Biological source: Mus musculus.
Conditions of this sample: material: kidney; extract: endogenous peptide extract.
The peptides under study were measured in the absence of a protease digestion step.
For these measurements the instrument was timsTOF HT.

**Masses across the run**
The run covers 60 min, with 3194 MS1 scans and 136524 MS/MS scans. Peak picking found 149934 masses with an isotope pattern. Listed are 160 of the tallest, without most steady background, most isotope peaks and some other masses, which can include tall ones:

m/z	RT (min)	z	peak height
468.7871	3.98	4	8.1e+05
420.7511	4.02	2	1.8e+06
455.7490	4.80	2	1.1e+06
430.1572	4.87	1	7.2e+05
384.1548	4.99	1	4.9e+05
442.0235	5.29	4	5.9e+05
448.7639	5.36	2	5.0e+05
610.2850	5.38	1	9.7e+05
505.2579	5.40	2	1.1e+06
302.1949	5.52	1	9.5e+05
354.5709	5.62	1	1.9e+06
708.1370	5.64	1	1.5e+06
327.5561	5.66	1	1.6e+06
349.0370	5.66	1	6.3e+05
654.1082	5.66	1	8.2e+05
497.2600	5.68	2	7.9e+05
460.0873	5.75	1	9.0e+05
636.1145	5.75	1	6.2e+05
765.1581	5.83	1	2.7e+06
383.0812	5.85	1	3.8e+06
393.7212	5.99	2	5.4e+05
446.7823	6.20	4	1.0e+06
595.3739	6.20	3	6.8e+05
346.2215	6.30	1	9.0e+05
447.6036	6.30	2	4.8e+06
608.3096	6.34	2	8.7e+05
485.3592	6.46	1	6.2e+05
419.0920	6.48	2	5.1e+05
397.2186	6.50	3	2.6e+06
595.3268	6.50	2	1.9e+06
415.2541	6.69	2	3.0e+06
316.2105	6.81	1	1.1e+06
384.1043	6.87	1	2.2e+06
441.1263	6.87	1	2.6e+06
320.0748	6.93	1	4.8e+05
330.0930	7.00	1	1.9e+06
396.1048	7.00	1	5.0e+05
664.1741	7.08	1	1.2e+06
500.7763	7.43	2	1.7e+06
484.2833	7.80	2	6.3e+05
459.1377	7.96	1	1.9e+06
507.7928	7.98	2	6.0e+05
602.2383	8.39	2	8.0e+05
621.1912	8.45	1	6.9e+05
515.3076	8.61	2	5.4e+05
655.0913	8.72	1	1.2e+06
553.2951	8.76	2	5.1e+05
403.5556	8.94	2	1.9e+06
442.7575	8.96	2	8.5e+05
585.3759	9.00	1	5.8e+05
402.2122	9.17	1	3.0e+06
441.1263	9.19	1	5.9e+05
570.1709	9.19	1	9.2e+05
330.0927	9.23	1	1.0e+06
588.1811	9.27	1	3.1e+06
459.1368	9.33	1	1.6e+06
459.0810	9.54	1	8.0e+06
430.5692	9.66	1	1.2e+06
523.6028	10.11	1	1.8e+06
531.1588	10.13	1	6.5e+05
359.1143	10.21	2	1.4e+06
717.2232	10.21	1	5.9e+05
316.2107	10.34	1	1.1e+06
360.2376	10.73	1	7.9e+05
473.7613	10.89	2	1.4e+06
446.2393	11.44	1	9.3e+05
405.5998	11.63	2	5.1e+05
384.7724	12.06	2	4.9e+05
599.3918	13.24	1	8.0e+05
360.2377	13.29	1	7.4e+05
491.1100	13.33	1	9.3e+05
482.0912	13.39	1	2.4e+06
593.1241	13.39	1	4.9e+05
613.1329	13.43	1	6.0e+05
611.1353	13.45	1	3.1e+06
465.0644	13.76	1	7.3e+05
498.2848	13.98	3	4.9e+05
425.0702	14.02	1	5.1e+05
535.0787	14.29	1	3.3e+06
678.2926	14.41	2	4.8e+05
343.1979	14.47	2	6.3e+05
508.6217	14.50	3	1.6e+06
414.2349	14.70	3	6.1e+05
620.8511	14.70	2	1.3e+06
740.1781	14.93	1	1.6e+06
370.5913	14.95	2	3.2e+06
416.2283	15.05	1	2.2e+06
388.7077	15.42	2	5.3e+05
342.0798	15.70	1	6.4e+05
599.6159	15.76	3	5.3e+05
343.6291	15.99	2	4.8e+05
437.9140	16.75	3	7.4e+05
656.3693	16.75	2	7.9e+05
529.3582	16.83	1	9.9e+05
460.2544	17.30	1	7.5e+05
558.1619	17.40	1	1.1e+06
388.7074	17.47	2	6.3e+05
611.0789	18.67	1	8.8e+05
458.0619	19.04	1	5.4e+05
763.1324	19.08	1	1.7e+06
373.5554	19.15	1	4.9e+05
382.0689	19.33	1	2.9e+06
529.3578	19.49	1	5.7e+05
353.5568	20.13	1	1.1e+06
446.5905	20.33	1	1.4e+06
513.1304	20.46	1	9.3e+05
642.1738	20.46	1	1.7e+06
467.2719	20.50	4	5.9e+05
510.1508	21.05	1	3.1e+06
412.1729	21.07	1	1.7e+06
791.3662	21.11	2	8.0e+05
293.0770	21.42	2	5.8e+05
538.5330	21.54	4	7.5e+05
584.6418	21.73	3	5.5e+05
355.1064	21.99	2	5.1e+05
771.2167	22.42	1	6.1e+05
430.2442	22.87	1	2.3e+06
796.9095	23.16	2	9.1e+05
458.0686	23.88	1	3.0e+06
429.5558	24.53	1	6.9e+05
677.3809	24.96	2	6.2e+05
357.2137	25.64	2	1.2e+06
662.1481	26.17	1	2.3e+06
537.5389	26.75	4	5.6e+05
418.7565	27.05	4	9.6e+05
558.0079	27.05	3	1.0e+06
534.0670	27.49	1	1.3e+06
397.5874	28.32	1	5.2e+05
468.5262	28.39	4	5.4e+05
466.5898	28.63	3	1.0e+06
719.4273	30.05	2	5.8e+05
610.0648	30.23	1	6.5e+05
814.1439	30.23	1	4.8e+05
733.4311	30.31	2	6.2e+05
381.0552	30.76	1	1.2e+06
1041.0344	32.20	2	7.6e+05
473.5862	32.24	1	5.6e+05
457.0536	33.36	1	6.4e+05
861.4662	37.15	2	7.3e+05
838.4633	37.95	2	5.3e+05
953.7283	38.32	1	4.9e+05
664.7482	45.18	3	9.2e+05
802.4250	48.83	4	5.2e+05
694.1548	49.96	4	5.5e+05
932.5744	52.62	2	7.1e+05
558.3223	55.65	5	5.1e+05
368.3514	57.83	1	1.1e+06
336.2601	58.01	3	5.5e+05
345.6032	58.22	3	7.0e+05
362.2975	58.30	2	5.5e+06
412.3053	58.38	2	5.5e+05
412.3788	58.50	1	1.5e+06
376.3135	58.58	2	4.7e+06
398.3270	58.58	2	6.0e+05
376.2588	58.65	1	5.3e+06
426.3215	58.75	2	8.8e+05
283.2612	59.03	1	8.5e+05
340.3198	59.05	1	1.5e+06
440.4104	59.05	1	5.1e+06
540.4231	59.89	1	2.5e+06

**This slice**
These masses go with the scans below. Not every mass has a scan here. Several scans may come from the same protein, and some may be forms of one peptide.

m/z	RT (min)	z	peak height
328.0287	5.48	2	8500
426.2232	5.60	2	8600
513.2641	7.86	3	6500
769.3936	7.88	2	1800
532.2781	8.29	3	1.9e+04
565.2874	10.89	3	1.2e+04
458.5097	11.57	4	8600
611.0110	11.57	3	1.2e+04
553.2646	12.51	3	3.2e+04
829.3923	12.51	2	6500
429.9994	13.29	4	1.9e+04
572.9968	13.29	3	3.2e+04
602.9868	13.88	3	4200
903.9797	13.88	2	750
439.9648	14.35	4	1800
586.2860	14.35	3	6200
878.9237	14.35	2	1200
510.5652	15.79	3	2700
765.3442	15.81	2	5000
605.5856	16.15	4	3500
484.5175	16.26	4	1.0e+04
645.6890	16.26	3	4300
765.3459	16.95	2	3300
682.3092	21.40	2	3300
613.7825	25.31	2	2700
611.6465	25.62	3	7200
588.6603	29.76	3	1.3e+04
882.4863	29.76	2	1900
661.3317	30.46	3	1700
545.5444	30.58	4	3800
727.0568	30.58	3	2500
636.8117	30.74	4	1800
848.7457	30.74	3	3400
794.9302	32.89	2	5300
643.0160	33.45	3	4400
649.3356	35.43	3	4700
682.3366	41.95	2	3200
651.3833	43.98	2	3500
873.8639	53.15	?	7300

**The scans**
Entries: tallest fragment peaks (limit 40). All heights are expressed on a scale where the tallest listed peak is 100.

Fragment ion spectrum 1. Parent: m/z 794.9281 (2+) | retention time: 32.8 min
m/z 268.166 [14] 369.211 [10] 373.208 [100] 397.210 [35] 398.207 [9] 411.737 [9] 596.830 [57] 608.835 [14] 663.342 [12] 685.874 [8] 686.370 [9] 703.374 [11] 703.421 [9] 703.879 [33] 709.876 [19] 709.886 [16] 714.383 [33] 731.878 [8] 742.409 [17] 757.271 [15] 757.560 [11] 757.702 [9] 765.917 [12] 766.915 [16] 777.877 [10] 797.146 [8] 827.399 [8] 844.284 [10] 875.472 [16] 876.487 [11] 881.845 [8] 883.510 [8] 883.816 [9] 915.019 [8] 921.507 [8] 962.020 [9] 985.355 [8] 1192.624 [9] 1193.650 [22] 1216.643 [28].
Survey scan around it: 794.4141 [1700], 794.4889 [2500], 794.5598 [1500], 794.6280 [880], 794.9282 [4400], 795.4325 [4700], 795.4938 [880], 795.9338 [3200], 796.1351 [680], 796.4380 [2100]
Interpreted peaks:
ion	m/z
y4	373.208
y7	714.383
y11++	596.830
y13++	709.876
b3	268.166
b4	397.210
b8	875.472
b11	1216.643
b11++	608.835
b13++	685.874
b14++	742.409
a4	369.211
b13++ 13C	686.370
Top candidate: LGPEPPRQPPFPGLS
Posterior probability: 0.99
From: Acyl-coenzyme A diphosphatase NUDT19 (Nudt19, P11930)

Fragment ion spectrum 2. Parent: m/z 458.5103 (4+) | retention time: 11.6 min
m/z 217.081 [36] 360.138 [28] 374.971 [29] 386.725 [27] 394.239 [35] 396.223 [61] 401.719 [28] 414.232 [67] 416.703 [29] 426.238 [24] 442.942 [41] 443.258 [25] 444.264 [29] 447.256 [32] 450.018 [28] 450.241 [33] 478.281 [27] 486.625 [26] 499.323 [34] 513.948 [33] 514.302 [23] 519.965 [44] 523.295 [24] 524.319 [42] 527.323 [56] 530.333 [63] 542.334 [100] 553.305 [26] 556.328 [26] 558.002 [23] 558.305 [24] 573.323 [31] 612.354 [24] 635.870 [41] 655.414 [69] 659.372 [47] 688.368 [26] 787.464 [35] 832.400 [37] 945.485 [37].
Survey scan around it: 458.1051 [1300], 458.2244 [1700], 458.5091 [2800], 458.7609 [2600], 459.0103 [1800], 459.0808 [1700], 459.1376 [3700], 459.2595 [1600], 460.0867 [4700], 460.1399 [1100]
Interpreted peaks:
ion	m/z
y5	530.333
y6	659.372
y7	787.464
y7++	394.239
b2	217.081
b7	832.400
b7++	416.703
b8	945.485
int. TEE	360.138
int. VKEG	414.232
int. KEGK	443.258
Top candidate: TDKKTEEIVKEGKVLN
Posterior probability: 0.90
From: Acyl-coenzyme A diphosphatase NUDT19 (Nudt19, P11930)

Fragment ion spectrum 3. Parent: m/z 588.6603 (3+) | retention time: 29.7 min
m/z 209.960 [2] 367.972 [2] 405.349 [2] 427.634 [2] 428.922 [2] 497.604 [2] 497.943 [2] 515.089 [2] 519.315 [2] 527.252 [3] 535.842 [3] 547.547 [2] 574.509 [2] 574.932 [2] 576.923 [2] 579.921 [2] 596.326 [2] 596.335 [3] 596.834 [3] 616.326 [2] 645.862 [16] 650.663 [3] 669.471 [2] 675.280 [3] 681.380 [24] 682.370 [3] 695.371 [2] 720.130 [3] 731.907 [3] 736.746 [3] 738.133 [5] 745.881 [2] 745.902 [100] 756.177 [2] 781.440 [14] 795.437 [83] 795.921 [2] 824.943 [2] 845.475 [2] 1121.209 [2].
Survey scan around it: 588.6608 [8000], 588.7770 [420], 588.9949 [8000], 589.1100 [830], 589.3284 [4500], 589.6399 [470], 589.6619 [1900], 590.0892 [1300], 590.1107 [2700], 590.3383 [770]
Interpreted peaks:
ion	m/z
b10++	596.326
b11++	645.862
b12++	681.380
b13++	745.902
b14++	795.437
Top candidate: LRDIPRVEPDVAEVVG
Posterior probability: 0.90
From: Acyl-coenzyme A diphosphatase NUDT19 (Nudt19, P11930)

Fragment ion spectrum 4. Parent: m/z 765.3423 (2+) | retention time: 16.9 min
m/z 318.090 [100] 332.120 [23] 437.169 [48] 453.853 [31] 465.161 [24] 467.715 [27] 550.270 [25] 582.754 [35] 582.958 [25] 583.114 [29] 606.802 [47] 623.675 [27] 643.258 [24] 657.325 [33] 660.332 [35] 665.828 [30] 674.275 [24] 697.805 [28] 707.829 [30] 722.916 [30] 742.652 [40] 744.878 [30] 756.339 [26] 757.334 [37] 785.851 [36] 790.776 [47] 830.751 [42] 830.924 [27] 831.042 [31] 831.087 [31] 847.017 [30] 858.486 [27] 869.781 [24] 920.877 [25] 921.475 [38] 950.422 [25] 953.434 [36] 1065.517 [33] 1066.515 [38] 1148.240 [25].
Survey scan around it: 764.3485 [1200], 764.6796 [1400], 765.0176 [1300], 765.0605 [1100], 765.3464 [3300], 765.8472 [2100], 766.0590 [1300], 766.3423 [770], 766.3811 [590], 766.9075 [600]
Interpreted peaks:
ion	m/z
y9	1065.517
y10++	606.802
y12++	707.829
b3	318.090
b4	465.161
y8-H2O++	467.715
a4	437.169
p-H2O++	756.339
y9 13C	1066.515
Top candidate: DSDFLEKNMSTDK
Posterior probability: 0.90
From: Acyl-coenzyme A diphosphatase NUDT19 (Nudt19, P11930)

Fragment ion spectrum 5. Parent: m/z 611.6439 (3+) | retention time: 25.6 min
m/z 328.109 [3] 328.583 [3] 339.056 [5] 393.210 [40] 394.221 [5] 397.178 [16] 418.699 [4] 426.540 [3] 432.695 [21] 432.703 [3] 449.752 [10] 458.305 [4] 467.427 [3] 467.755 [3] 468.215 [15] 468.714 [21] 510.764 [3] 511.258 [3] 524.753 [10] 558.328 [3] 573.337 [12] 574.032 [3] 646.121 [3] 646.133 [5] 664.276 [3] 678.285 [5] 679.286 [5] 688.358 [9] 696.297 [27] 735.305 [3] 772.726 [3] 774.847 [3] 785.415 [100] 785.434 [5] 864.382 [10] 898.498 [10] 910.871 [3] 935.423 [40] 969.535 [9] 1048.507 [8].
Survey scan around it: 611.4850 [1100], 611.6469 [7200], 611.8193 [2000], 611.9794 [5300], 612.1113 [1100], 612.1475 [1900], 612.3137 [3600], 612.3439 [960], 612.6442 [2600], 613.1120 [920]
Interpreted peaks:
ion	m/z
y4	458.305
y5	573.337
y6	688.358
y7	785.415
y7++	393.210
y8	898.498
y8++	449.752
y9	969.535
b7	696.297
b8++	397.178
b9	864.382
b9++	432.695
b10	935.423
b10++	468.215
b11	1048.507
b11++	524.753
b7-H2O	678.285
Top candidate: LSHGDADPAALPDDVALR
Posterior probability: 0.90
From: Acyl-coenzyme A diphosphatase NUDT19 (Nudt19, P11930)

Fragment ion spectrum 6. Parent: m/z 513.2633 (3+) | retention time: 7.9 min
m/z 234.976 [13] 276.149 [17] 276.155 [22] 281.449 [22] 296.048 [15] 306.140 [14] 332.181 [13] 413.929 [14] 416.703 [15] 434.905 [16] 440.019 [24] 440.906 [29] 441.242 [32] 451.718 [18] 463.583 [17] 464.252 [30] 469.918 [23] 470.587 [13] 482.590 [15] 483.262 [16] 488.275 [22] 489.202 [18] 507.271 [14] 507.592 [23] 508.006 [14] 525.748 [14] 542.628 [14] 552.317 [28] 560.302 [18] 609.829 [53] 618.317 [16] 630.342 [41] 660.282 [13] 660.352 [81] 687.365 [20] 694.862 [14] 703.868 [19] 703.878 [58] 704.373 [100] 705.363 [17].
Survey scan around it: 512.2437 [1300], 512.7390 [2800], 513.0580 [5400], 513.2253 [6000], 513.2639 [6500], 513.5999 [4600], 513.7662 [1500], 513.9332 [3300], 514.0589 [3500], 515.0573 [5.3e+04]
Interpreted peaks:
ion	m/z
y2	276.155
y8++	488.275
y9++	552.317
y10++	609.829
y11++	660.352
y12++	703.868
b9++	525.748
y12-H2O++	694.862
p-NH3+++	507.592
Top candidate: MSTDKKTEEIVKE
Posterior probability: 0.99
From: Acyl-coenzyme A diphosphatase NUDT19 (Nudt19, P11930)

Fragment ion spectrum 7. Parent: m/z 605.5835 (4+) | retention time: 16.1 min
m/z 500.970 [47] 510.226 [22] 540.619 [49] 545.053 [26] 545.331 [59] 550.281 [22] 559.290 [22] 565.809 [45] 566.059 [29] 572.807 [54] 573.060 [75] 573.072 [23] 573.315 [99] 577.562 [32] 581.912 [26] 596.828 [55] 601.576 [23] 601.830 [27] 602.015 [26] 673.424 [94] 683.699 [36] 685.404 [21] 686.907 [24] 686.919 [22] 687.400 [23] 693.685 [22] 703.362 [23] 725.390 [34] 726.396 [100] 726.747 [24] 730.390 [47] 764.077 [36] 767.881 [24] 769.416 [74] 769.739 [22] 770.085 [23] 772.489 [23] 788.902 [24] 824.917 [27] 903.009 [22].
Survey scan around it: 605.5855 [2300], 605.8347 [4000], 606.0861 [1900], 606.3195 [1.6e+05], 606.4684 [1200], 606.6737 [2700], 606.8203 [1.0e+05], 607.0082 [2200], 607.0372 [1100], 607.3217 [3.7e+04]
Interpreted peaks:
ion	m/z
y5	545.331
y6	673.424
y7	772.489
y12++	686.907
y13+++	500.970
y16+++	602.015
y18+++	683.699
y19+++	726.396
y19++++	545.053
y20+++	769.416
b12++	703.362
b13++	767.881
b19+++	730.390
Top candidate: LEKNMSTDKKTEEIVKEGKVL
Posterior probability: 0.99
From: Acyl-coenzyme A diphosphatase NUDT19 (Nudt19, P11930)

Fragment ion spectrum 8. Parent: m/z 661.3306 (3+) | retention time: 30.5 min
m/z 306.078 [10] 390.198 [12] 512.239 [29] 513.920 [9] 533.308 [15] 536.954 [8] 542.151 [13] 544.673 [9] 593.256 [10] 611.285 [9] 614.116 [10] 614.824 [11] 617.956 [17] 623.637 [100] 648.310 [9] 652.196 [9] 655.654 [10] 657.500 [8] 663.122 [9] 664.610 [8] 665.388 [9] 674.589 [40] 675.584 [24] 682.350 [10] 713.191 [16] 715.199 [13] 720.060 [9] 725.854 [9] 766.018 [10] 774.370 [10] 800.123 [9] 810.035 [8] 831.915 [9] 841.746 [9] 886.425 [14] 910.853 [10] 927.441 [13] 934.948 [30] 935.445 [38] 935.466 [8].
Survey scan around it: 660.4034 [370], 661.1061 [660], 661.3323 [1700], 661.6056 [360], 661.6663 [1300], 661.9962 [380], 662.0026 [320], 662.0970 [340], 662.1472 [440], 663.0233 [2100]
Interpreted peaks:
ion	m/z
y3	390.198
y15++	886.425
y16++	934.948
y16+++	623.637
b5	512.239
p-NH3+++	655.654
y16++ 13C	935.445
Top candidate: LPGDELYVKDSDFLEKN
Posterior probability: 0.90
From: Acyl-coenzyme A diphosphatase NUDT19 (Nudt19, P11930)

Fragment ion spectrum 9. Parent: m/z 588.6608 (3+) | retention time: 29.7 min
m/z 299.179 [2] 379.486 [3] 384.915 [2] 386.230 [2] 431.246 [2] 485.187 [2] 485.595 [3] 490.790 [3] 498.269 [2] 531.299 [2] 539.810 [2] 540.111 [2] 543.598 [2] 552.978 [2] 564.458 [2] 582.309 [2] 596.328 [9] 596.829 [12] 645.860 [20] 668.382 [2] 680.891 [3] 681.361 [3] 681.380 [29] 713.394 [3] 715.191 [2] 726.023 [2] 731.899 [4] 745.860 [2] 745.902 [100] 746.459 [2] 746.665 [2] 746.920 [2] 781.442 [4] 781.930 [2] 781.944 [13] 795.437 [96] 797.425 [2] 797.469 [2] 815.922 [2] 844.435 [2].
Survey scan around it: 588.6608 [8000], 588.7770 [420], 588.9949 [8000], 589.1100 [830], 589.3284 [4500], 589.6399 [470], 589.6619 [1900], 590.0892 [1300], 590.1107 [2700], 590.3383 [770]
Same precursor as scan 3 and at about the same time. Recurring here: that scan's b10++, b11++, b12++, b13++ and b14++.
Interpreted peaks:
ion	m/z
b10++	596.328
b11++	645.860
b12++	681.380
b13++	745.902
b14++	795.437
b10++ 13C	596.829
Top candidate: LRDIPRVEPDVAEVVG
Posterior probability: 0.90
From: Acyl-coenzyme A diphosphatase NUDT19 (Nudt19, P11930)

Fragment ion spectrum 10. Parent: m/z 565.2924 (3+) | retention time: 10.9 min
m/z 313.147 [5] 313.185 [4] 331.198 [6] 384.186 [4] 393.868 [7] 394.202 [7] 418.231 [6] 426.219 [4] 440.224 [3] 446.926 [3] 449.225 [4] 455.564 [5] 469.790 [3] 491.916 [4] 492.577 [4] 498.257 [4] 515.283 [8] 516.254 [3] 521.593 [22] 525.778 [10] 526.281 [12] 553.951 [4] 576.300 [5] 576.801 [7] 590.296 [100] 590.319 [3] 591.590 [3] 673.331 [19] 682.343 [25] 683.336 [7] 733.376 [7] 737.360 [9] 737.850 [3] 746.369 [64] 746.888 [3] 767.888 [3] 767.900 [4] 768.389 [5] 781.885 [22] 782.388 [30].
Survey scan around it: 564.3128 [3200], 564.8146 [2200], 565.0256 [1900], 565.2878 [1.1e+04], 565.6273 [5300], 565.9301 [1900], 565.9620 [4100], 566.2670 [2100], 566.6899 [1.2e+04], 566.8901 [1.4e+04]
Interpreted peaks:
ion	m/z
y3	331.198
y4	418.231
y5	515.283
b10++	525.778
b11++	590.296
b13++	682.343
b14++	746.369
b15++	781.885
y3-H2O	313.185
y5-NH3	498.257
b13-H2O++	673.331
b14-H2O++	737.360
b14-NH3++	737.850
int. PASQ	384.186
int. PRDA	440.224
b10++ 13C	526.281
b15++ 13C	782.388
Top candidate: RPRDAAPASQEPSQAL
Posterior probability: 0.90
From: Acyl-coenzyme A diphosphatase NUDT19 (Nudt19, P11930)

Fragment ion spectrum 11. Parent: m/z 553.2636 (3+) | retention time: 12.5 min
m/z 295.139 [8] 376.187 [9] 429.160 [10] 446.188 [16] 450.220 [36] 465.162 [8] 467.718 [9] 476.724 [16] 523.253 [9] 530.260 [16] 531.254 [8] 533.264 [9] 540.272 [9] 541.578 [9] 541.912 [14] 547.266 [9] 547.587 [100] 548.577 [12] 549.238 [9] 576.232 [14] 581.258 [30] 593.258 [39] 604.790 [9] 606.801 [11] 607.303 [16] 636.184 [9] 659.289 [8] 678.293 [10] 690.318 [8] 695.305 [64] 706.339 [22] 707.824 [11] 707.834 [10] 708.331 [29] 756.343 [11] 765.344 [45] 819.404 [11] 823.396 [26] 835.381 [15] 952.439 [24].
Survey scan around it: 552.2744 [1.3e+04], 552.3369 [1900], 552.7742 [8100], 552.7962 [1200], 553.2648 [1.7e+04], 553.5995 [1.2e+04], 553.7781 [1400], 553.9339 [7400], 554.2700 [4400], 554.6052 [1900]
Compared with scan 4, the neutral mass is about 128.10 Da heavier. Recurring here: that scan's y10++ and y12++. Moved by the same mass: that scan's b3 to 446.188 (b4 here), b4 to 593.258 (b5 here).
Interpreted peaks:
ion	m/z
y4	450.220
y5	581.258
y6	695.305
y7	823.396
y8	952.439
y8++	476.724
y9++	533.264
y10++	606.801
y12++	707.834
y13++	765.344
b4	446.188
b5	593.258
b6	706.339
b7	835.381
b10++	604.790
b13++	756.343
y8-H2O++	467.718
b4-NH3	429.160
b5-NH3	576.232
b9-H2O++	530.260
b12-NH3++	690.318
p-H2O+++	547.266
p-NH3+++	547.587
int. DFL	376.187
int. DSDF	465.162
Top candidate: KDSDFLEKNMSTDK
Posterior probability: 0.99
From: Acyl-coenzyme A diphosphatase NUDT19 (Nudt19, P11930)

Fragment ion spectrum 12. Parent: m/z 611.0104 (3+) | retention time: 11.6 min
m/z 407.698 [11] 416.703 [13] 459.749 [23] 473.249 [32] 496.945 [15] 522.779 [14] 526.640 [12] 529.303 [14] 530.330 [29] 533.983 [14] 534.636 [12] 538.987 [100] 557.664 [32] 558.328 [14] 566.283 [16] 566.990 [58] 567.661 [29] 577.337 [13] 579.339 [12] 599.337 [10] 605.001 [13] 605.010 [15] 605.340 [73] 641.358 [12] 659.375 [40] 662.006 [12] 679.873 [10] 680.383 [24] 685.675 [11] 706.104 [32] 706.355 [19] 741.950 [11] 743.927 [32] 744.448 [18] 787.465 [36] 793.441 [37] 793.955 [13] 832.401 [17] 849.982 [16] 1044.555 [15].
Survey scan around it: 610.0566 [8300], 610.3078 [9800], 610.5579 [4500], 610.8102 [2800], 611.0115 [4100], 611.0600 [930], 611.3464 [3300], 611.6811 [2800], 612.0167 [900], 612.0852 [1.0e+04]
The same neutral mass as scan 2, in a different charge state and at about the same time. Shared peaks include that scan's b7, b7++, y5, y6 and y7.
Interpreted peaks:
ion	m/z
y5	530.330
y6	659.375
y7	787.465
y13++	743.927
y14+++	538.987
b7	832.401
b7++	416.703
b8++	473.249
b9	1044.555
b9++	522.779
b14++	793.441
b15++	849.982
y6-H2O	641.358
b7-H2O++	407.698
p-H2O+++	605.010
p-NH3+++	605.340
Top candidate: TDKKTEEIVKEGKVLN
Posterior probability: 0.99
From: Acyl-coenzyme A diphosphatase NUDT19 (Nudt19, P11930)

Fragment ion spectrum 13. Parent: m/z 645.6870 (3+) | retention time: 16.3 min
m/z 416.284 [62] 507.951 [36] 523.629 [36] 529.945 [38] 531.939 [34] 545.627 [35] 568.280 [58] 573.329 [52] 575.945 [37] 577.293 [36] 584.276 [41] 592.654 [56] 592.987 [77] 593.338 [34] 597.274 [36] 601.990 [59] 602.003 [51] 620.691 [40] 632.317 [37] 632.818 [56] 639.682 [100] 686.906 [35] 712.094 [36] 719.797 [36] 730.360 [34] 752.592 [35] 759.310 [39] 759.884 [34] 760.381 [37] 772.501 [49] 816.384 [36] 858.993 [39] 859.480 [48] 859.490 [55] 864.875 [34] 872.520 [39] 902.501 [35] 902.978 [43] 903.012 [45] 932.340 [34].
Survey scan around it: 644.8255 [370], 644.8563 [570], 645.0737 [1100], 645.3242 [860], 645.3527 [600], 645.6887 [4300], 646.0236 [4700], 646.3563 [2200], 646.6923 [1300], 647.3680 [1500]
Relative to scan 6, this peptide measures about 397.27 Da heavier. Shifted by that mass, divided by the ion's charge: that scan's y8++ to 686.906 (y12++ here), y11++ to 858.993 (y15++ here), y12++ to 902.501 (y16++ here).
Interpreted peaks:
ion	m/z
y4	416.284
y7	772.501
y12++	686.906
y15++	858.993
y16++	902.501
y16+++	602.003
b13++	760.381
p-H2O+++	639.682
y15++ 13C	859.490
Top candidate: MSTDKKTEEIVKEGKVL
Posterior probability: 0.90
From: Acyl-coenzyme A diphosphatase NUDT19 (Nudt19, P11930)

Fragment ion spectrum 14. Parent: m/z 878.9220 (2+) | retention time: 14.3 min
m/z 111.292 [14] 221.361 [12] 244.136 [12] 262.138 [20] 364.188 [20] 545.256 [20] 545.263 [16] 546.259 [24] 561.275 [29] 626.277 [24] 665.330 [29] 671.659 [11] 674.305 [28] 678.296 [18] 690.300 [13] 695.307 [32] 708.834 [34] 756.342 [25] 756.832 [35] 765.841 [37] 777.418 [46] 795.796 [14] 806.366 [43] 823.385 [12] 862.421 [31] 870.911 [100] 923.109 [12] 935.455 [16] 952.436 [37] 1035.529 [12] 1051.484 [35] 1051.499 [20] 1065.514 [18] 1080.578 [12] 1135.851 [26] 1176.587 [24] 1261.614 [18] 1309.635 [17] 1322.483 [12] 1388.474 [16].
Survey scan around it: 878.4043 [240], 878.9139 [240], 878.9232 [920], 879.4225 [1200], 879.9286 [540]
Against scan 11, this peptide measures about 99.06 Da heavier. Recurring here: scan 11's y6, y7 and y8. Moved by the same mass: scan 11's b4 to 545.256 (b5 here).
Interpreted peaks:
ion	m/z
y2	262.138
y6	695.307
y7	823.385
y8	952.436
y9	1065.514
b5	545.256
b10	1176.587
y7-NH3	806.366
y13-H2O++	756.342
y13-NH3++	756.832
b6-H2O	674.305
Top candidate: VKDSDFLEKNMSTDK
Posterior probability: 0.98
From: Acyl-coenzyme A diphosphatase NUDT19 (Nudt19, P11930)

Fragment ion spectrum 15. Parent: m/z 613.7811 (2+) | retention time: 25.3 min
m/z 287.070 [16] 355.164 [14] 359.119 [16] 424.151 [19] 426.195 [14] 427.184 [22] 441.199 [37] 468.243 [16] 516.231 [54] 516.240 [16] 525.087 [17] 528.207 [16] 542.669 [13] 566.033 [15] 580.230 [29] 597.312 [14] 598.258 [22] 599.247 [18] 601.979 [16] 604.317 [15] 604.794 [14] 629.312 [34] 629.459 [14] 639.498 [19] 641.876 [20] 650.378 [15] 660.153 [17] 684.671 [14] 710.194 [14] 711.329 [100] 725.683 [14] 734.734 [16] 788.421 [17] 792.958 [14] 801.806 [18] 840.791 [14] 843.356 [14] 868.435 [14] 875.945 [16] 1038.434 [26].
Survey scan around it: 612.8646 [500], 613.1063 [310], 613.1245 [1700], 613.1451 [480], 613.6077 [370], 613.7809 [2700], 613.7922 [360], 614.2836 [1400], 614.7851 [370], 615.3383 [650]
Interpreted peaks:
ion	m/z
y5	516.231
y6	629.312
y9	868.435
b4	359.119
b8	711.329
b11	1038.434
b7-H2O	580.230
int. PDDV	427.184
int. LPDD	441.199
Top candidate: GDADPAALPDDVA
Posterior probability: 0.90
From: Acyl-coenzyme A diphosphatase NUDT19 (Nudt19, P11930)

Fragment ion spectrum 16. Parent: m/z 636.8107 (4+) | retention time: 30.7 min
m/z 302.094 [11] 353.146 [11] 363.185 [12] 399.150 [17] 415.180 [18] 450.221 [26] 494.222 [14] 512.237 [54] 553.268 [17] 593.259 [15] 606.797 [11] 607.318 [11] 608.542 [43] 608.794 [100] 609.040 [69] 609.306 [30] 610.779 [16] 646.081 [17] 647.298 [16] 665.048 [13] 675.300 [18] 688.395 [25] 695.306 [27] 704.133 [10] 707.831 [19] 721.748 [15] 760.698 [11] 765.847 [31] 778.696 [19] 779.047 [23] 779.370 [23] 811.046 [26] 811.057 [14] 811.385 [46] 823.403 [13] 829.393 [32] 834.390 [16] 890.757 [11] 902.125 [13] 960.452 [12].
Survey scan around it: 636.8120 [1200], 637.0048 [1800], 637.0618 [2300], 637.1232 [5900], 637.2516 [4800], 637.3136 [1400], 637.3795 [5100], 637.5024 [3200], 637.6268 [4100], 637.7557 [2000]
Relative to scan 11, the neutral mass is about 886.44 Da heavier. Shared peaks include scan 11's y4, y6, y7, y10++ and y12++.
Interpreted peaks:
ion	m/z
y3	363.185
y4	450.221
y6	695.306
y7	823.403
y10++	606.797
y12++	707.831
y14++	829.393
y14+++	553.268
y16++	960.452
y20+++	778.696
y21+++	811.046
y21++++	608.542
b5	512.237
b11++	609.306
b5-H2O	494.222
b6-H2O	607.318
int. PGDE	399.150
int. GDEL	415.180
int. PGDELY	675.300
y21++++ 13C	608.794
y21++++ 13C2	609.040
y21+++ 13C	811.385
Top candidate: LPGDELYVKDSDFLEKNMSTDK
Posterior probability: 0.99
From: Acyl-coenzyme A diphosphatase NUDT19 (Nudt19, P11930)

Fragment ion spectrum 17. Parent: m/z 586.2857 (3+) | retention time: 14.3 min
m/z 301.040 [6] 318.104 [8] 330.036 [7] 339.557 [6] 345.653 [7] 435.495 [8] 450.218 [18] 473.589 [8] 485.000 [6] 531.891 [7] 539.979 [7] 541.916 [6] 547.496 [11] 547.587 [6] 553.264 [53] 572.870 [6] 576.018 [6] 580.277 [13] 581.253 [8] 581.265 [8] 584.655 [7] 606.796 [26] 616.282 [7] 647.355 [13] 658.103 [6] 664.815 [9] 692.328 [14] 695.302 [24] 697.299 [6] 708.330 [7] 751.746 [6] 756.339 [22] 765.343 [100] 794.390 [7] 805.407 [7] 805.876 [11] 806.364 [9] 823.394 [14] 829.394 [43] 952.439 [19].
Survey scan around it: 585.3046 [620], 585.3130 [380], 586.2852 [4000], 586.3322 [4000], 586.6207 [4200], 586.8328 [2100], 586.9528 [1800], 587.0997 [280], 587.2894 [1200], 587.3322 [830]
The same neutral mass as scan 14, at another charge and at about the same time. Shared peaks include that scan's y6, y7 and y8.
Interpreted peaks:
ion	m/z
y4	450.218
y5	581.265
y6	695.302
y7	823.394
y8	952.439
y10++	606.796
y13++	765.343
y14++	829.394
y14+++	553.264
b6	692.328
b7	805.407
b14++	805.876
y7-NH3	806.364
y13-H2O++	756.339
p-H2O+++	580.277
Top candidate: VKDSDFLEKNMSTDK
Posterior probability: 0.99
From: Acyl-coenzyme A diphosphatase NUDT19 (Nudt19, P11930)

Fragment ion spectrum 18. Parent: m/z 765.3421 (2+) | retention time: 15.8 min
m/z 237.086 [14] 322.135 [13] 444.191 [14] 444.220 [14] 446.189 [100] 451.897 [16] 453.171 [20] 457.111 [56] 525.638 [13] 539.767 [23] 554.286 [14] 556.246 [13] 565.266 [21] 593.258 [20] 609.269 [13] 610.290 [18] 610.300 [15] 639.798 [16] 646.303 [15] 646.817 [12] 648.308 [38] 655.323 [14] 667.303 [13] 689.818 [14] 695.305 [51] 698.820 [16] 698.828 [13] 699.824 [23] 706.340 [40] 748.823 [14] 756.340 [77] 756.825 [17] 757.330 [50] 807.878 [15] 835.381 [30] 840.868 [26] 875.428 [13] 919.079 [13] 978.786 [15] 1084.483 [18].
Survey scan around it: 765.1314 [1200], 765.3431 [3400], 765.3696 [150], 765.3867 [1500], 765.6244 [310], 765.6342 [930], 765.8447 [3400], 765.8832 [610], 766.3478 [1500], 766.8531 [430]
Relative to scan 11, the neutral mass is about 128.10 Da lighter. The peaks in common include scan 11's b4, b5, b6 and b7. Moved by the same mass: that scan's y5 to 453.171 (y4 here), y7 to 695.305 (y6 here).
Interpreted peaks:
ion	m/z
y4	453.171
y6	695.305
y9	1084.483
b4	446.189
b5	593.258
b6	706.340
b7	835.381
b11++	648.308
b12++	698.828
b11-NH3++	639.798
b12-H2O++	689.818
a5	565.266
p-H2O++	756.340
p-NH3++	756.825
Top candidate: KDSDFLEKNMSTD
Posterior probability: 0.99
From: Acyl-coenzyme A diphosphatase NUDT19 (Nudt19, P11930)

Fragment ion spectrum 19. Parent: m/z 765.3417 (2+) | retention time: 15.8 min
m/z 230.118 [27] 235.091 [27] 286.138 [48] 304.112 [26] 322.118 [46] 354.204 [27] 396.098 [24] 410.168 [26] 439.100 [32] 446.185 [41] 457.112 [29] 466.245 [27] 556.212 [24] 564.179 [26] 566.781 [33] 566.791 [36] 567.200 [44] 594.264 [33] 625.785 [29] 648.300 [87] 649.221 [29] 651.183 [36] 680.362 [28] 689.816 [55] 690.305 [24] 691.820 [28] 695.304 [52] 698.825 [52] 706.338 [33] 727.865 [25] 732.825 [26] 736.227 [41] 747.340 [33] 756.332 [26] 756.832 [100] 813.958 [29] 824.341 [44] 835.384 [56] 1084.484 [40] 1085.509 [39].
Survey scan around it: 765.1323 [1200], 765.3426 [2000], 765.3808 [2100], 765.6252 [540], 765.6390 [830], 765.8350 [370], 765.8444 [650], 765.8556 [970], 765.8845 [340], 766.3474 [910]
Same precursor as scan 18 and at about the same time. The peaks in common include that scan's b4, b6, b7, b11++, b12++, y6 and y9.
Interpreted peaks:
ion	m/z
y2	235.091
y3	322.118
y5	567.200
y6	695.304
y7	824.341
y9	1084.484
b4	446.185
b6	706.338
b7	835.384
b11++	648.300
b12++	698.825
y3-H2O	304.112
b12-H2O++	689.816
b12-NH3++	690.305
p-H2O++	756.332
p-NH3++	756.832
Top candidate: KDSDFLEKNMSTD
Posterior probability: 0.99
From: Acyl-coenzyme A diphosphatase NUDT19 (Nudt19, P11930)

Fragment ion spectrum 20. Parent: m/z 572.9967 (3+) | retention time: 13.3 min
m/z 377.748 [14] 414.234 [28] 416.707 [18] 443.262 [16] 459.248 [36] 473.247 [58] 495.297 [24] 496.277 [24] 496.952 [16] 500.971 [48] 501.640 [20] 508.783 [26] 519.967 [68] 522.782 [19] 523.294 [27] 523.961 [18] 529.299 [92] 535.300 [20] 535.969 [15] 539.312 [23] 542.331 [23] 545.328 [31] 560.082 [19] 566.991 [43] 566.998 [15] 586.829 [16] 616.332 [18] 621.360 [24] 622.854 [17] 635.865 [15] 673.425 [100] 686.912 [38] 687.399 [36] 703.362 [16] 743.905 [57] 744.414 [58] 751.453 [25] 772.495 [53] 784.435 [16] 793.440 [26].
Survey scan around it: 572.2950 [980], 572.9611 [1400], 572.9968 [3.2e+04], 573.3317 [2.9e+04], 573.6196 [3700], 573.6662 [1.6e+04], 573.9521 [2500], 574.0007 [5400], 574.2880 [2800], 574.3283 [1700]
Against scan 12, the neutral mass is about 114.04 Da lighter. Recurring here: that scan's b7++, b8++, b9++ and b14++. Shifted by that mass, divided by the ion's charge: that scan's y6 to 545.328 (y5 here), y7 to 673.425 (y6 here), y13++ to 686.912 (y12++ here), y14+++ to 500.971 (y13+++ here).
Interpreted peaks:
ion	m/z
y5	545.328
y6	673.425
y7	772.495
y11++	622.854
y12++	686.912
y13+++	500.971
y14+++	539.312
b6	703.362
b7++	416.707
b8++	473.247
b9++	522.782
b10++	586.829
b13++	743.905
b14++	793.440
y7-H2O++	377.748
b14-H2O++	784.435
p-H2O+++	566.991
int. VKEG	414.234
int. KEGK	443.262
b13++ 13C	744.414
Top candidate: TDKKTEEIVKEGKVL
Posterior probability: 0.99
From: Acyl-coenzyme A diphosphatase NUDT19 (Nudt19, P11930)

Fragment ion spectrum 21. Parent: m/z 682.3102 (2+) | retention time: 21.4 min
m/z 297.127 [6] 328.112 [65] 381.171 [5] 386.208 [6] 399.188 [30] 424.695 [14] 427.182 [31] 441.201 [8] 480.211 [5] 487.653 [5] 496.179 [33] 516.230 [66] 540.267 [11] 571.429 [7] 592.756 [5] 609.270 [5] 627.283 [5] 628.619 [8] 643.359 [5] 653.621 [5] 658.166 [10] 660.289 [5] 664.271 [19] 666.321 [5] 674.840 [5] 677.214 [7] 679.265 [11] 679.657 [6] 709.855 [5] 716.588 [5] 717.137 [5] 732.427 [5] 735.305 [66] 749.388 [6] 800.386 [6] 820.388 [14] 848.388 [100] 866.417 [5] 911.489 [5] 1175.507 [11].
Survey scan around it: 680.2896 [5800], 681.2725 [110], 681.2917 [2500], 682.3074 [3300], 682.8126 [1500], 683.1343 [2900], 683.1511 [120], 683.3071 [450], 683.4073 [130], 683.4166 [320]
Relative to scan 15, this peptide measures about 137.06 Da heavier. Recurring here: scan 15's y5. Moved by the same mass: that scan's b4 to 496.179 (b5 here), b8 to 848.388 (b9 here).
Interpreted peaks:
ion	m/z
y5	516.230
b5	496.179
b7	664.271
b8	735.305
b9	848.388
b9++	424.695
int. PDD	328.112
int. PDDV	427.182
Top candidate: HGDADPAALPDDVA
Posterior probability: 0.90
From: Acyl-coenzyme A diphosphatase NUDT19 (Nudt19, P11930)

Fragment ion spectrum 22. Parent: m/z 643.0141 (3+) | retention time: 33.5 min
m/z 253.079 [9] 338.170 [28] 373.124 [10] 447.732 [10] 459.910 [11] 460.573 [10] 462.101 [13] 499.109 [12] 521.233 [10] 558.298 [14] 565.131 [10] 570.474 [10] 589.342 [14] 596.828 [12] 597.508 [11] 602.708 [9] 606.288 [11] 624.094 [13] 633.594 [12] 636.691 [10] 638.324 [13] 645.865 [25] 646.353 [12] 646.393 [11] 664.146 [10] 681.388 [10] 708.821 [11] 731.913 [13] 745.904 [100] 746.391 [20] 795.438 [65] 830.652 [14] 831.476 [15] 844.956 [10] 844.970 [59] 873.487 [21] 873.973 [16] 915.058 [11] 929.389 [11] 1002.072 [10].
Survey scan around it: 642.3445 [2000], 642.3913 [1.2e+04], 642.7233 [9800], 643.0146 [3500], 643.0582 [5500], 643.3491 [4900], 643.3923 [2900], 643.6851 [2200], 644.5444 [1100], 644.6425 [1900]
Against scan 9, this peptide measures about 163.06 Da heavier. The peaks in common include scan 9's b11++, b12++, b13++ and b14++.
Interpreted peaks:
ion	m/z
y3	338.170
b11++	645.865
b12++	681.388
b13++	745.904
b14++	795.438
b15++	844.970
b16++	873.487
Top candidate: LRDIPRVEPDVAEVVGY
Posterior probability: 0.90
From: Acyl-coenzyme A diphosphatase NUDT19 (Nudt19, P11930)

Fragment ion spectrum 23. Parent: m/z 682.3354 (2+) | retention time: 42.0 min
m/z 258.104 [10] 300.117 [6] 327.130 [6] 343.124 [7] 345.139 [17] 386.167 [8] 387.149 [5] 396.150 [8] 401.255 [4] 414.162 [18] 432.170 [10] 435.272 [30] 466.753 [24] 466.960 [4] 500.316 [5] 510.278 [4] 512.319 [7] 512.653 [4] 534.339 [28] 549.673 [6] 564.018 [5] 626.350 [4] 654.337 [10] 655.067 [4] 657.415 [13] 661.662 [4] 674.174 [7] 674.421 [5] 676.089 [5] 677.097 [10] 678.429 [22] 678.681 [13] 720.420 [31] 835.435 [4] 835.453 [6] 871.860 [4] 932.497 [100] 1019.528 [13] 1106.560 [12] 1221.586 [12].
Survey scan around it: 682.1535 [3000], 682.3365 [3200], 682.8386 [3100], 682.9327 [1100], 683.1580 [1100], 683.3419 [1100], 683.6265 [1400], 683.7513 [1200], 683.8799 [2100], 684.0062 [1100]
Interpreted peaks:
ion	m/z
y3	435.272
y4	534.339
y5	720.420
y6	835.453
y7	932.497
y7++	466.753
y8	1019.528
y9	1106.560
y10	1221.586
b3	258.104
b4	345.139
b5	432.170
b4-H2O	327.130
b5-H2O	414.162
int. SPD	300.117
int. DSSP	387.149
int. PDWVR	654.337
Top candidate: AADSSPDWVRLF
Posterior probability: 0.99
From: Acyl-coenzyme A diphosphatase NUDT19 (Nudt19, P11930)

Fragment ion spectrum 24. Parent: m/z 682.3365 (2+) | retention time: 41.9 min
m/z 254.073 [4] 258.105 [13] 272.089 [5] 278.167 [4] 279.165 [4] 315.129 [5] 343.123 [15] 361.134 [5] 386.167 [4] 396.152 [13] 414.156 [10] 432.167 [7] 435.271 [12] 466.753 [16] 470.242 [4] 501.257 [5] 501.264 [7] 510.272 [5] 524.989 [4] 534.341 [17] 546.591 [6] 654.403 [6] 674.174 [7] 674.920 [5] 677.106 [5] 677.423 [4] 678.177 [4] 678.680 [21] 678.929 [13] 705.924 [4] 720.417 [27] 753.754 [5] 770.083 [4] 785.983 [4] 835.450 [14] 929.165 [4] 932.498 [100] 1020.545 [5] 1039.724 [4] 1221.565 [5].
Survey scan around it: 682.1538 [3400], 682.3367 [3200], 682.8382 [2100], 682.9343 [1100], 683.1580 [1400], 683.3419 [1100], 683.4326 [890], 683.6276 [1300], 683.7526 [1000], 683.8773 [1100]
The same precursor as scan 23 and at about the same time. Shared peaks include that scan's b3, b5, y3, y4, y5, y6, y7 and y7++.
Interpreted peaks:
ion	m/z
y2	279.165
y3	435.271
y4	534.341
y5	720.417
y6	835.450
y7	932.498
y7++	466.753
y8++	510.272
b3	258.105
b5	432.167
y8-H2O++	501.264
b5-H2O	414.156
int. ADSS	361.134
Top candidate: AADSSPDWVRLF
Posterior probability: 0.99
From: Acyl-coenzyme A diphosphatase NUDT19 (Nudt19, P11930)

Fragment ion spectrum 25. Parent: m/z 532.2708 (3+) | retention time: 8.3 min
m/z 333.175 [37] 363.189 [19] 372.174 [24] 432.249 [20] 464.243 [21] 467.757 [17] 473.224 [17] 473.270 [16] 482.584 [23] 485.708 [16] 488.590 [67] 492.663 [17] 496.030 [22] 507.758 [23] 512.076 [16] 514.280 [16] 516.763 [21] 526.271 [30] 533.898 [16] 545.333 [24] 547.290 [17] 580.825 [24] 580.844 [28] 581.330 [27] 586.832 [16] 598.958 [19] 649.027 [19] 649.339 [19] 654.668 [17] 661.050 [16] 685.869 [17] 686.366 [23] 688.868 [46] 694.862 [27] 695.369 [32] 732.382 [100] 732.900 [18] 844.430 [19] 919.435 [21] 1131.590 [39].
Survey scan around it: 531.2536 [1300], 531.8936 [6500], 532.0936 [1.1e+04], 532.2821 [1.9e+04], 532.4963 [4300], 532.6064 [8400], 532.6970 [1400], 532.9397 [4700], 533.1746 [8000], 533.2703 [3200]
Compared with scan 6, this peptide measures about 57.02 Da heavier. Shifted by that mass, divided by the ion's charge: that scan's y2 to 333.175 (y3 here), y9++ to 580.825 (y10++ here), y11++ to 688.868 (y12++ here), y12++ to 732.382 (y13++ here).
Interpreted peaks:
ion	m/z
y3	333.175
y4	432.249
y5	545.333
y10++	580.825
y12++	688.868
y13++	732.382
y13+++	488.590
p-H2O+++	526.271
int. EEI	372.174
int. TEEI	473.224
int. TDKK	473.270
y10++ 13C	581.330
Top candidate: MSTDKKTEEIVKEG
Posterior probability: 0.90
From: Acyl-coenzyme A diphosphatase NUDT19 (Nudt19, P11930)

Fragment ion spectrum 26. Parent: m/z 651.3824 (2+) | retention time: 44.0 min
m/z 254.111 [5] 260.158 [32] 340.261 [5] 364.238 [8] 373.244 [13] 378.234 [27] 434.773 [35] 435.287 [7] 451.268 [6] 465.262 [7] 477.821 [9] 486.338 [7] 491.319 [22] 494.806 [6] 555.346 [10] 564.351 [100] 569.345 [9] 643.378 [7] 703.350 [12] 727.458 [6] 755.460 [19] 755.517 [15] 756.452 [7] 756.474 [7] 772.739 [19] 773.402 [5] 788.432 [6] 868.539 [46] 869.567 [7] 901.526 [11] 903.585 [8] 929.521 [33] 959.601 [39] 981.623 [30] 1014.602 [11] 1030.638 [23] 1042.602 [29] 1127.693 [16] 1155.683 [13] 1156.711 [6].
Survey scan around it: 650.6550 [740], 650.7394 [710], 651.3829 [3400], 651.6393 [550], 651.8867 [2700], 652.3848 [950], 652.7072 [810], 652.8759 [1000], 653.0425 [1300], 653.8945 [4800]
Interpreted peaks:
ion	m/z
y2	260.158
y3	373.244
y6	755.517
y8	959.601
y9	1030.638
y10	1127.693
y10++	564.351
b7	703.350
b9	929.521
b9++	465.262
b10	1042.602
b11	1155.683
b3-H2O	254.111
b11-H2O++	569.345
a9	901.526
a10	1014.602
int. LLL	340.261
Top candidate: SSPAGFRLLLLQ
Posterior probability: 0.99
From: Acyl-coenzyme A diphosphatase NUDT19 (Nudt19, P11930)

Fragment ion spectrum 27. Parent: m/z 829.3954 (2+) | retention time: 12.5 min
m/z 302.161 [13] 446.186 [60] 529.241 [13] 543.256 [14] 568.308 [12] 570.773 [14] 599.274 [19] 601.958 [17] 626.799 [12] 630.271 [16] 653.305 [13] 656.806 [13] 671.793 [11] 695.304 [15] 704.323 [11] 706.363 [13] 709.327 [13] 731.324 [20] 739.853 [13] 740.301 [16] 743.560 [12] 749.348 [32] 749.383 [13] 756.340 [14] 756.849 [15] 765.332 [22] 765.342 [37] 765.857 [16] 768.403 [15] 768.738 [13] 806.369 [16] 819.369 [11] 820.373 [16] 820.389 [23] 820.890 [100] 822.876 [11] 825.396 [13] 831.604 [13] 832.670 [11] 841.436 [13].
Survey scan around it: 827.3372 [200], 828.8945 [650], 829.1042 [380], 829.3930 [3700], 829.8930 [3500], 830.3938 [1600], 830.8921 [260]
The same neutral mass as scan 11, in a different charge state and at about the same time. Shared peaks include scan 11's b4, b13++, y6 and y13++.
Interpreted peaks:
ion	m/z
y6	695.304
y13++	765.342
b4	446.186
b13++	756.340
y7-NH3	806.369
p-H2O++	820.389
p-NH3++	820.890
Top candidate: KDSDFLEKNMSTDK
Posterior probability: 0.90
From: Acyl-coenzyme A diphosphatase NUDT19 (Nudt19, P11930)

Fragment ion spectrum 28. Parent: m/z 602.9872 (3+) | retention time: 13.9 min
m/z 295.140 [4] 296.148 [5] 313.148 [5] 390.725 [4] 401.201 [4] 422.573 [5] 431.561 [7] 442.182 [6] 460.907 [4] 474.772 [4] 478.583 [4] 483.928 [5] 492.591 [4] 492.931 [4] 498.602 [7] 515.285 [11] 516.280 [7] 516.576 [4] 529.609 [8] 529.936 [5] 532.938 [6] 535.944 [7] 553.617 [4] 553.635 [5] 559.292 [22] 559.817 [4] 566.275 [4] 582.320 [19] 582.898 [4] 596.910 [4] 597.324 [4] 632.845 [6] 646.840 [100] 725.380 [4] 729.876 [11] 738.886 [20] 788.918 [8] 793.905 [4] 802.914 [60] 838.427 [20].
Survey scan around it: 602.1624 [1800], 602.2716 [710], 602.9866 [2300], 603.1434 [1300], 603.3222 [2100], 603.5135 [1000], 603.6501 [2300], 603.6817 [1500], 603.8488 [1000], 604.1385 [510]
Relative to scan 10, this peptide measures about 113.08 Da heavier. The peaks in common include that scan's y5. Moved by the same mass, divided by the ion's charge: scan 10's b10++ to 582.320 (b11++ here), b11++ to 646.840 (b12++ here), b13++ to 738.886 (b14++ here), b14++ to 802.914 (b15++ here), b15++ to 838.427 (b16++ here).
Interpreted peaks:
ion	m/z
y5	515.285
b7++	390.725
b9++	474.772
b11++	582.320
b12++	646.840
b14++	738.886
b15++	802.914
b16++	838.427
y4-NH3	401.201
b14-H2O++	729.876
b15-H2O++	793.905
Top candidate: LRPRDAAPASQEPSQAL
Posterior probability: 0.90
From: Acyl-coenzyme A diphosphatase NUDT19 (Nudt19, P11930)

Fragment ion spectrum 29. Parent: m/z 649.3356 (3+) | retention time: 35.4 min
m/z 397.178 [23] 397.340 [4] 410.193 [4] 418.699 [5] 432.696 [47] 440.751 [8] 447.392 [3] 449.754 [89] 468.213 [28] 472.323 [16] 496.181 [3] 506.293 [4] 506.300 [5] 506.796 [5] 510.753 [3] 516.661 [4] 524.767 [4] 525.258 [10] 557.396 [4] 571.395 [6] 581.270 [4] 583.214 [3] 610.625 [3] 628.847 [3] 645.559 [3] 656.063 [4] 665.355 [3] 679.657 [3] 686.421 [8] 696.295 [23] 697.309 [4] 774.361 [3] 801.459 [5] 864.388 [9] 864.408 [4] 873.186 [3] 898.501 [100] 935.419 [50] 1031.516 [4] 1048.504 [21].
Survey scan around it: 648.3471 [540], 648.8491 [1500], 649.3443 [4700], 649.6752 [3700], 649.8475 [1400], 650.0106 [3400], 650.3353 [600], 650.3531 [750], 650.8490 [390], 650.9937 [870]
Against scan 5, this peptide measures about 113.08 Da heavier. Shared peaks include that scan's b7, b8++, b9, b9++, b10, b10++ and b11. Moved by the same mass, divided by the ion's charge: that scan's y5 to 686.421 (y6 here), y7 to 898.501 (y8 here), y7++ to 449.754 (y8++ here), y8++ to 506.293 (y9++ here).
Interpreted peaks:
ion	m/z
y4	472.323
y5	571.395
y6	686.421
y7	801.459
y8	898.501
y8++	449.754
y9++	506.293
b6	581.270
b7	696.295
b8++	397.178
b9	864.388
b9++	432.696
b10	935.419
b10++	468.213
b11	1048.504
b11++	524.767
y8-H2O++	440.751
Top candidate: LSHGDADPAALPDDVALRI
Posterior probability: 0.99
From: Acyl-coenzyme A diphosphatase NUDT19 (Nudt19, P11930)

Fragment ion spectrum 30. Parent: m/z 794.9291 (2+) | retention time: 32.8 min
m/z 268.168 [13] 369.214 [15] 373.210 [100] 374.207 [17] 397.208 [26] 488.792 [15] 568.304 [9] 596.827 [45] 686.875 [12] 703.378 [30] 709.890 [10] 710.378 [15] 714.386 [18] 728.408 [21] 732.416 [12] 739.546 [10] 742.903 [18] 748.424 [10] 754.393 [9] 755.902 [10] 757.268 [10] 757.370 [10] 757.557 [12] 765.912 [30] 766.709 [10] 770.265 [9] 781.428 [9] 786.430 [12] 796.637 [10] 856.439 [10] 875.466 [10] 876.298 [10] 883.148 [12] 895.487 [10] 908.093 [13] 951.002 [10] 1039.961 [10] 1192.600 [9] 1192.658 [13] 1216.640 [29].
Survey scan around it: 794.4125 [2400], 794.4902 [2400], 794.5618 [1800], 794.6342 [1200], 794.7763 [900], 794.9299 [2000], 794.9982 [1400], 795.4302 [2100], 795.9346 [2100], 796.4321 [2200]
Same precursor as scan 1 and at about the same time. Shared peaks include that scan's b3, b4, b8, b11, y4, y7 and y11++.
Interpreted peaks:
ion	m/z
y4	373.210
y7	714.386
y11	1192.658
y11++	596.827
b3	268.168
b4	397.208
b7++	374.207
b8	875.466
b11	1216.640
a4	369.214
p-NH3++	786.430
Top candidate: LGPEPPRQPPFPGLS
Posterior probability: 0.90
From: Acyl-coenzyme A diphosphatase NUDT19 (Nudt19, P11930)

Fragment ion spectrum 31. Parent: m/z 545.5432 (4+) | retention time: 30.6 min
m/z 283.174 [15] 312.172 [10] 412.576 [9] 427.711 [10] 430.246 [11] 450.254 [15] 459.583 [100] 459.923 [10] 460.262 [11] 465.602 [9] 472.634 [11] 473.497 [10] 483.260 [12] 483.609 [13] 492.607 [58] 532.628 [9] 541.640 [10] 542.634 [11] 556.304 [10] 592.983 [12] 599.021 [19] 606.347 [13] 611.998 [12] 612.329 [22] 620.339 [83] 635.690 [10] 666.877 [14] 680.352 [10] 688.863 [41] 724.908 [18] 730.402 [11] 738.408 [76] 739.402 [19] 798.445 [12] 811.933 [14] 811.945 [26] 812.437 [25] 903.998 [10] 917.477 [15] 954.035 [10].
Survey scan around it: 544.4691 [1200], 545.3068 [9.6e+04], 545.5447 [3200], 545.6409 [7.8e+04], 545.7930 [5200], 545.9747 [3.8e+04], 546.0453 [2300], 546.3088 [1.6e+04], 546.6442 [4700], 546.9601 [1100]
Interpreted peaks:
ion	m/z
b9++	556.304
b11++	620.339
b12++	688.863
b12+++	459.583
b13++	738.408
b13+++	492.607
b14++	811.933
b16+++	592.983
b17++	917.477
b17+++	611.998
b12-NH3++	680.352
b17+++ 13C	612.329
b14++ 13C	812.437
Top candidate: RAQNQRFLPGAHVFPGGVLD
Posterior probability: 0.90
From: Acyl-coenzyme A diphosphatase NUDT19 (Nudt19, P11930)

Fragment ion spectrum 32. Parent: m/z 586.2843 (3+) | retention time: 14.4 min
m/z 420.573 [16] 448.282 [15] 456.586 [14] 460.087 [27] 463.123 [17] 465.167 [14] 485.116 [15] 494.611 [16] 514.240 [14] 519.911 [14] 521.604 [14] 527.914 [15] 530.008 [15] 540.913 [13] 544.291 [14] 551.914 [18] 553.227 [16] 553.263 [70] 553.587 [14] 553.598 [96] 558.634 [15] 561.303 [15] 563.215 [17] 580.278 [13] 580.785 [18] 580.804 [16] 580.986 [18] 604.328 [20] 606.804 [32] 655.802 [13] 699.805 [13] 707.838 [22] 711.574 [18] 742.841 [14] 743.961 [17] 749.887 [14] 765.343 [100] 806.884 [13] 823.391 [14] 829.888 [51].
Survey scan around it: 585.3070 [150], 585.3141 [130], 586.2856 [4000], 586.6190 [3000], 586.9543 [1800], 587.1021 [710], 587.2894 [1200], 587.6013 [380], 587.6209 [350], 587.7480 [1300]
Same precursor as scan 17 and at about the same time. Shared peaks include scan 17's y7, y10++, y13++ and y14+++.
Interpreted peaks:
ion	m/z
y7	823.391
y10++	606.804
y12++	707.838
y13++	765.343
y14+++	553.263
y11-NH3++	655.802
p-H2O+++	580.278
y14+++ 13C	553.598
Top candidate: VKDSDFLEKNMSTDK
Posterior probability: 0.90
From: Acyl-coenzyme A diphosphatase NUDT19 (Nudt19, P11930)

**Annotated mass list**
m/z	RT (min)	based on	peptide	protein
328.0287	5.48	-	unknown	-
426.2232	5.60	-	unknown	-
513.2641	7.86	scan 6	MSTDKKTEEIVKE	Nudt19
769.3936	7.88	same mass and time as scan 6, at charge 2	MSTDKKTEEIVKE	Nudt19
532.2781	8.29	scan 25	MSTDKKTEEIVKEG	Nudt19
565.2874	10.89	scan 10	RPRDAAPASQEPSQAL	Nudt19
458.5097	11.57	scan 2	TDKKTEEIVKEGKVLN	Nudt19
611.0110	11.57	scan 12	TDKKTEEIVKEGKVLN	Nudt19
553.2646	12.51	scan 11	KDSDFLEKNMSTDK	Nudt19
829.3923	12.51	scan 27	KDSDFLEKNMSTDK	Nudt19
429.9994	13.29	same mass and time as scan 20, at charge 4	TDKKTEEIVKEGKVL	Nudt19
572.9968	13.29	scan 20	TDKKTEEIVKEGKVL	Nudt19
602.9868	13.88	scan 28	LRPRDAAPASQEPSQAL	Nudt19
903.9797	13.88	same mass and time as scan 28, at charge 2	LRPRDAAPASQEPSQAL	Nudt19
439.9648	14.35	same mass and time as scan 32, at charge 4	VKDSDFLEKNMSTDK	Nudt19
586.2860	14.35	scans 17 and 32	VKDSDFLEKNMSTDK	Nudt19
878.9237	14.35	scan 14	VKDSDFLEKNMSTDK	Nudt19
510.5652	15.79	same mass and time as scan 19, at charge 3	KDSDFLEKNMSTD	Nudt19
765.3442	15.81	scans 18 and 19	KDSDFLEKNMSTD	Nudt19
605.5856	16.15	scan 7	LEKNMSTDKKTEEIVKEGKVL	Nudt19
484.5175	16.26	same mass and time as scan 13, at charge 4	MSTDKKTEEIVKEGKVL	Nudt19
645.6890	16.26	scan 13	MSTDKKTEEIVKEGKVL	Nudt19
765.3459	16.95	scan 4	DSDFLEKNMSTDK	Nudt19
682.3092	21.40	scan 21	HGDADPAALPDDVA	Nudt19
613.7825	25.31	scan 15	GDADPAALPDDVA	Nudt19
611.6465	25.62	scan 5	LSHGDADPAALPDDVALR	Nudt19
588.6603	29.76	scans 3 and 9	LRDIPRVEPDVAEVVG	Nudt19
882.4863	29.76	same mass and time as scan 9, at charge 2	LRDIPRVEPDVAEVVG	Nudt19
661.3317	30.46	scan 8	LPGDELYVKDSDFLEKN	Nudt19
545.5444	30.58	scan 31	RAQNQRFLPGAHVFPGGVLD	Nudt19
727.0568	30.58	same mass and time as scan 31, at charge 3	RAQNQRFLPGAHVFPGGVLD	Nudt19
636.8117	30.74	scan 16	LPGDELYVKDSDFLEKNMSTDK	Nudt19
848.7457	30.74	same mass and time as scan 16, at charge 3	LPGDELYVKDSDFLEKNMSTDK	Nudt19
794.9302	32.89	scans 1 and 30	LGPEPPRQPPFPGLS	Nudt19
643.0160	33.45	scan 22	LRDIPRVEPDVAEVVGY	Nudt19
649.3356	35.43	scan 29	LSHGDADPAALPDDVALRI	Nudt19
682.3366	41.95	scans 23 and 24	AADSSPDWVRLF	Nudt19
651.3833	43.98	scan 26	SSPAGFRLLLLQ	Nudt19
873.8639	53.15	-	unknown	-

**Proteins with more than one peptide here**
- Scans 1, 2, 3, 4, 5, 6, 7, 8, 9, 10, 11, 12, 13, 14, 15, 16, 17, 18, 19, 20, 21, 22, 23, 24, 25, 26, 27, 28, 29, 30, 31 and 32: 24 peptides of Acyl-coenzyme A diphosphatase NUDT19 (Nudt19, P11930). These scans cover residues 22-65, 76-107, 122-138, 200-216 and 285-319 of its 357 residues.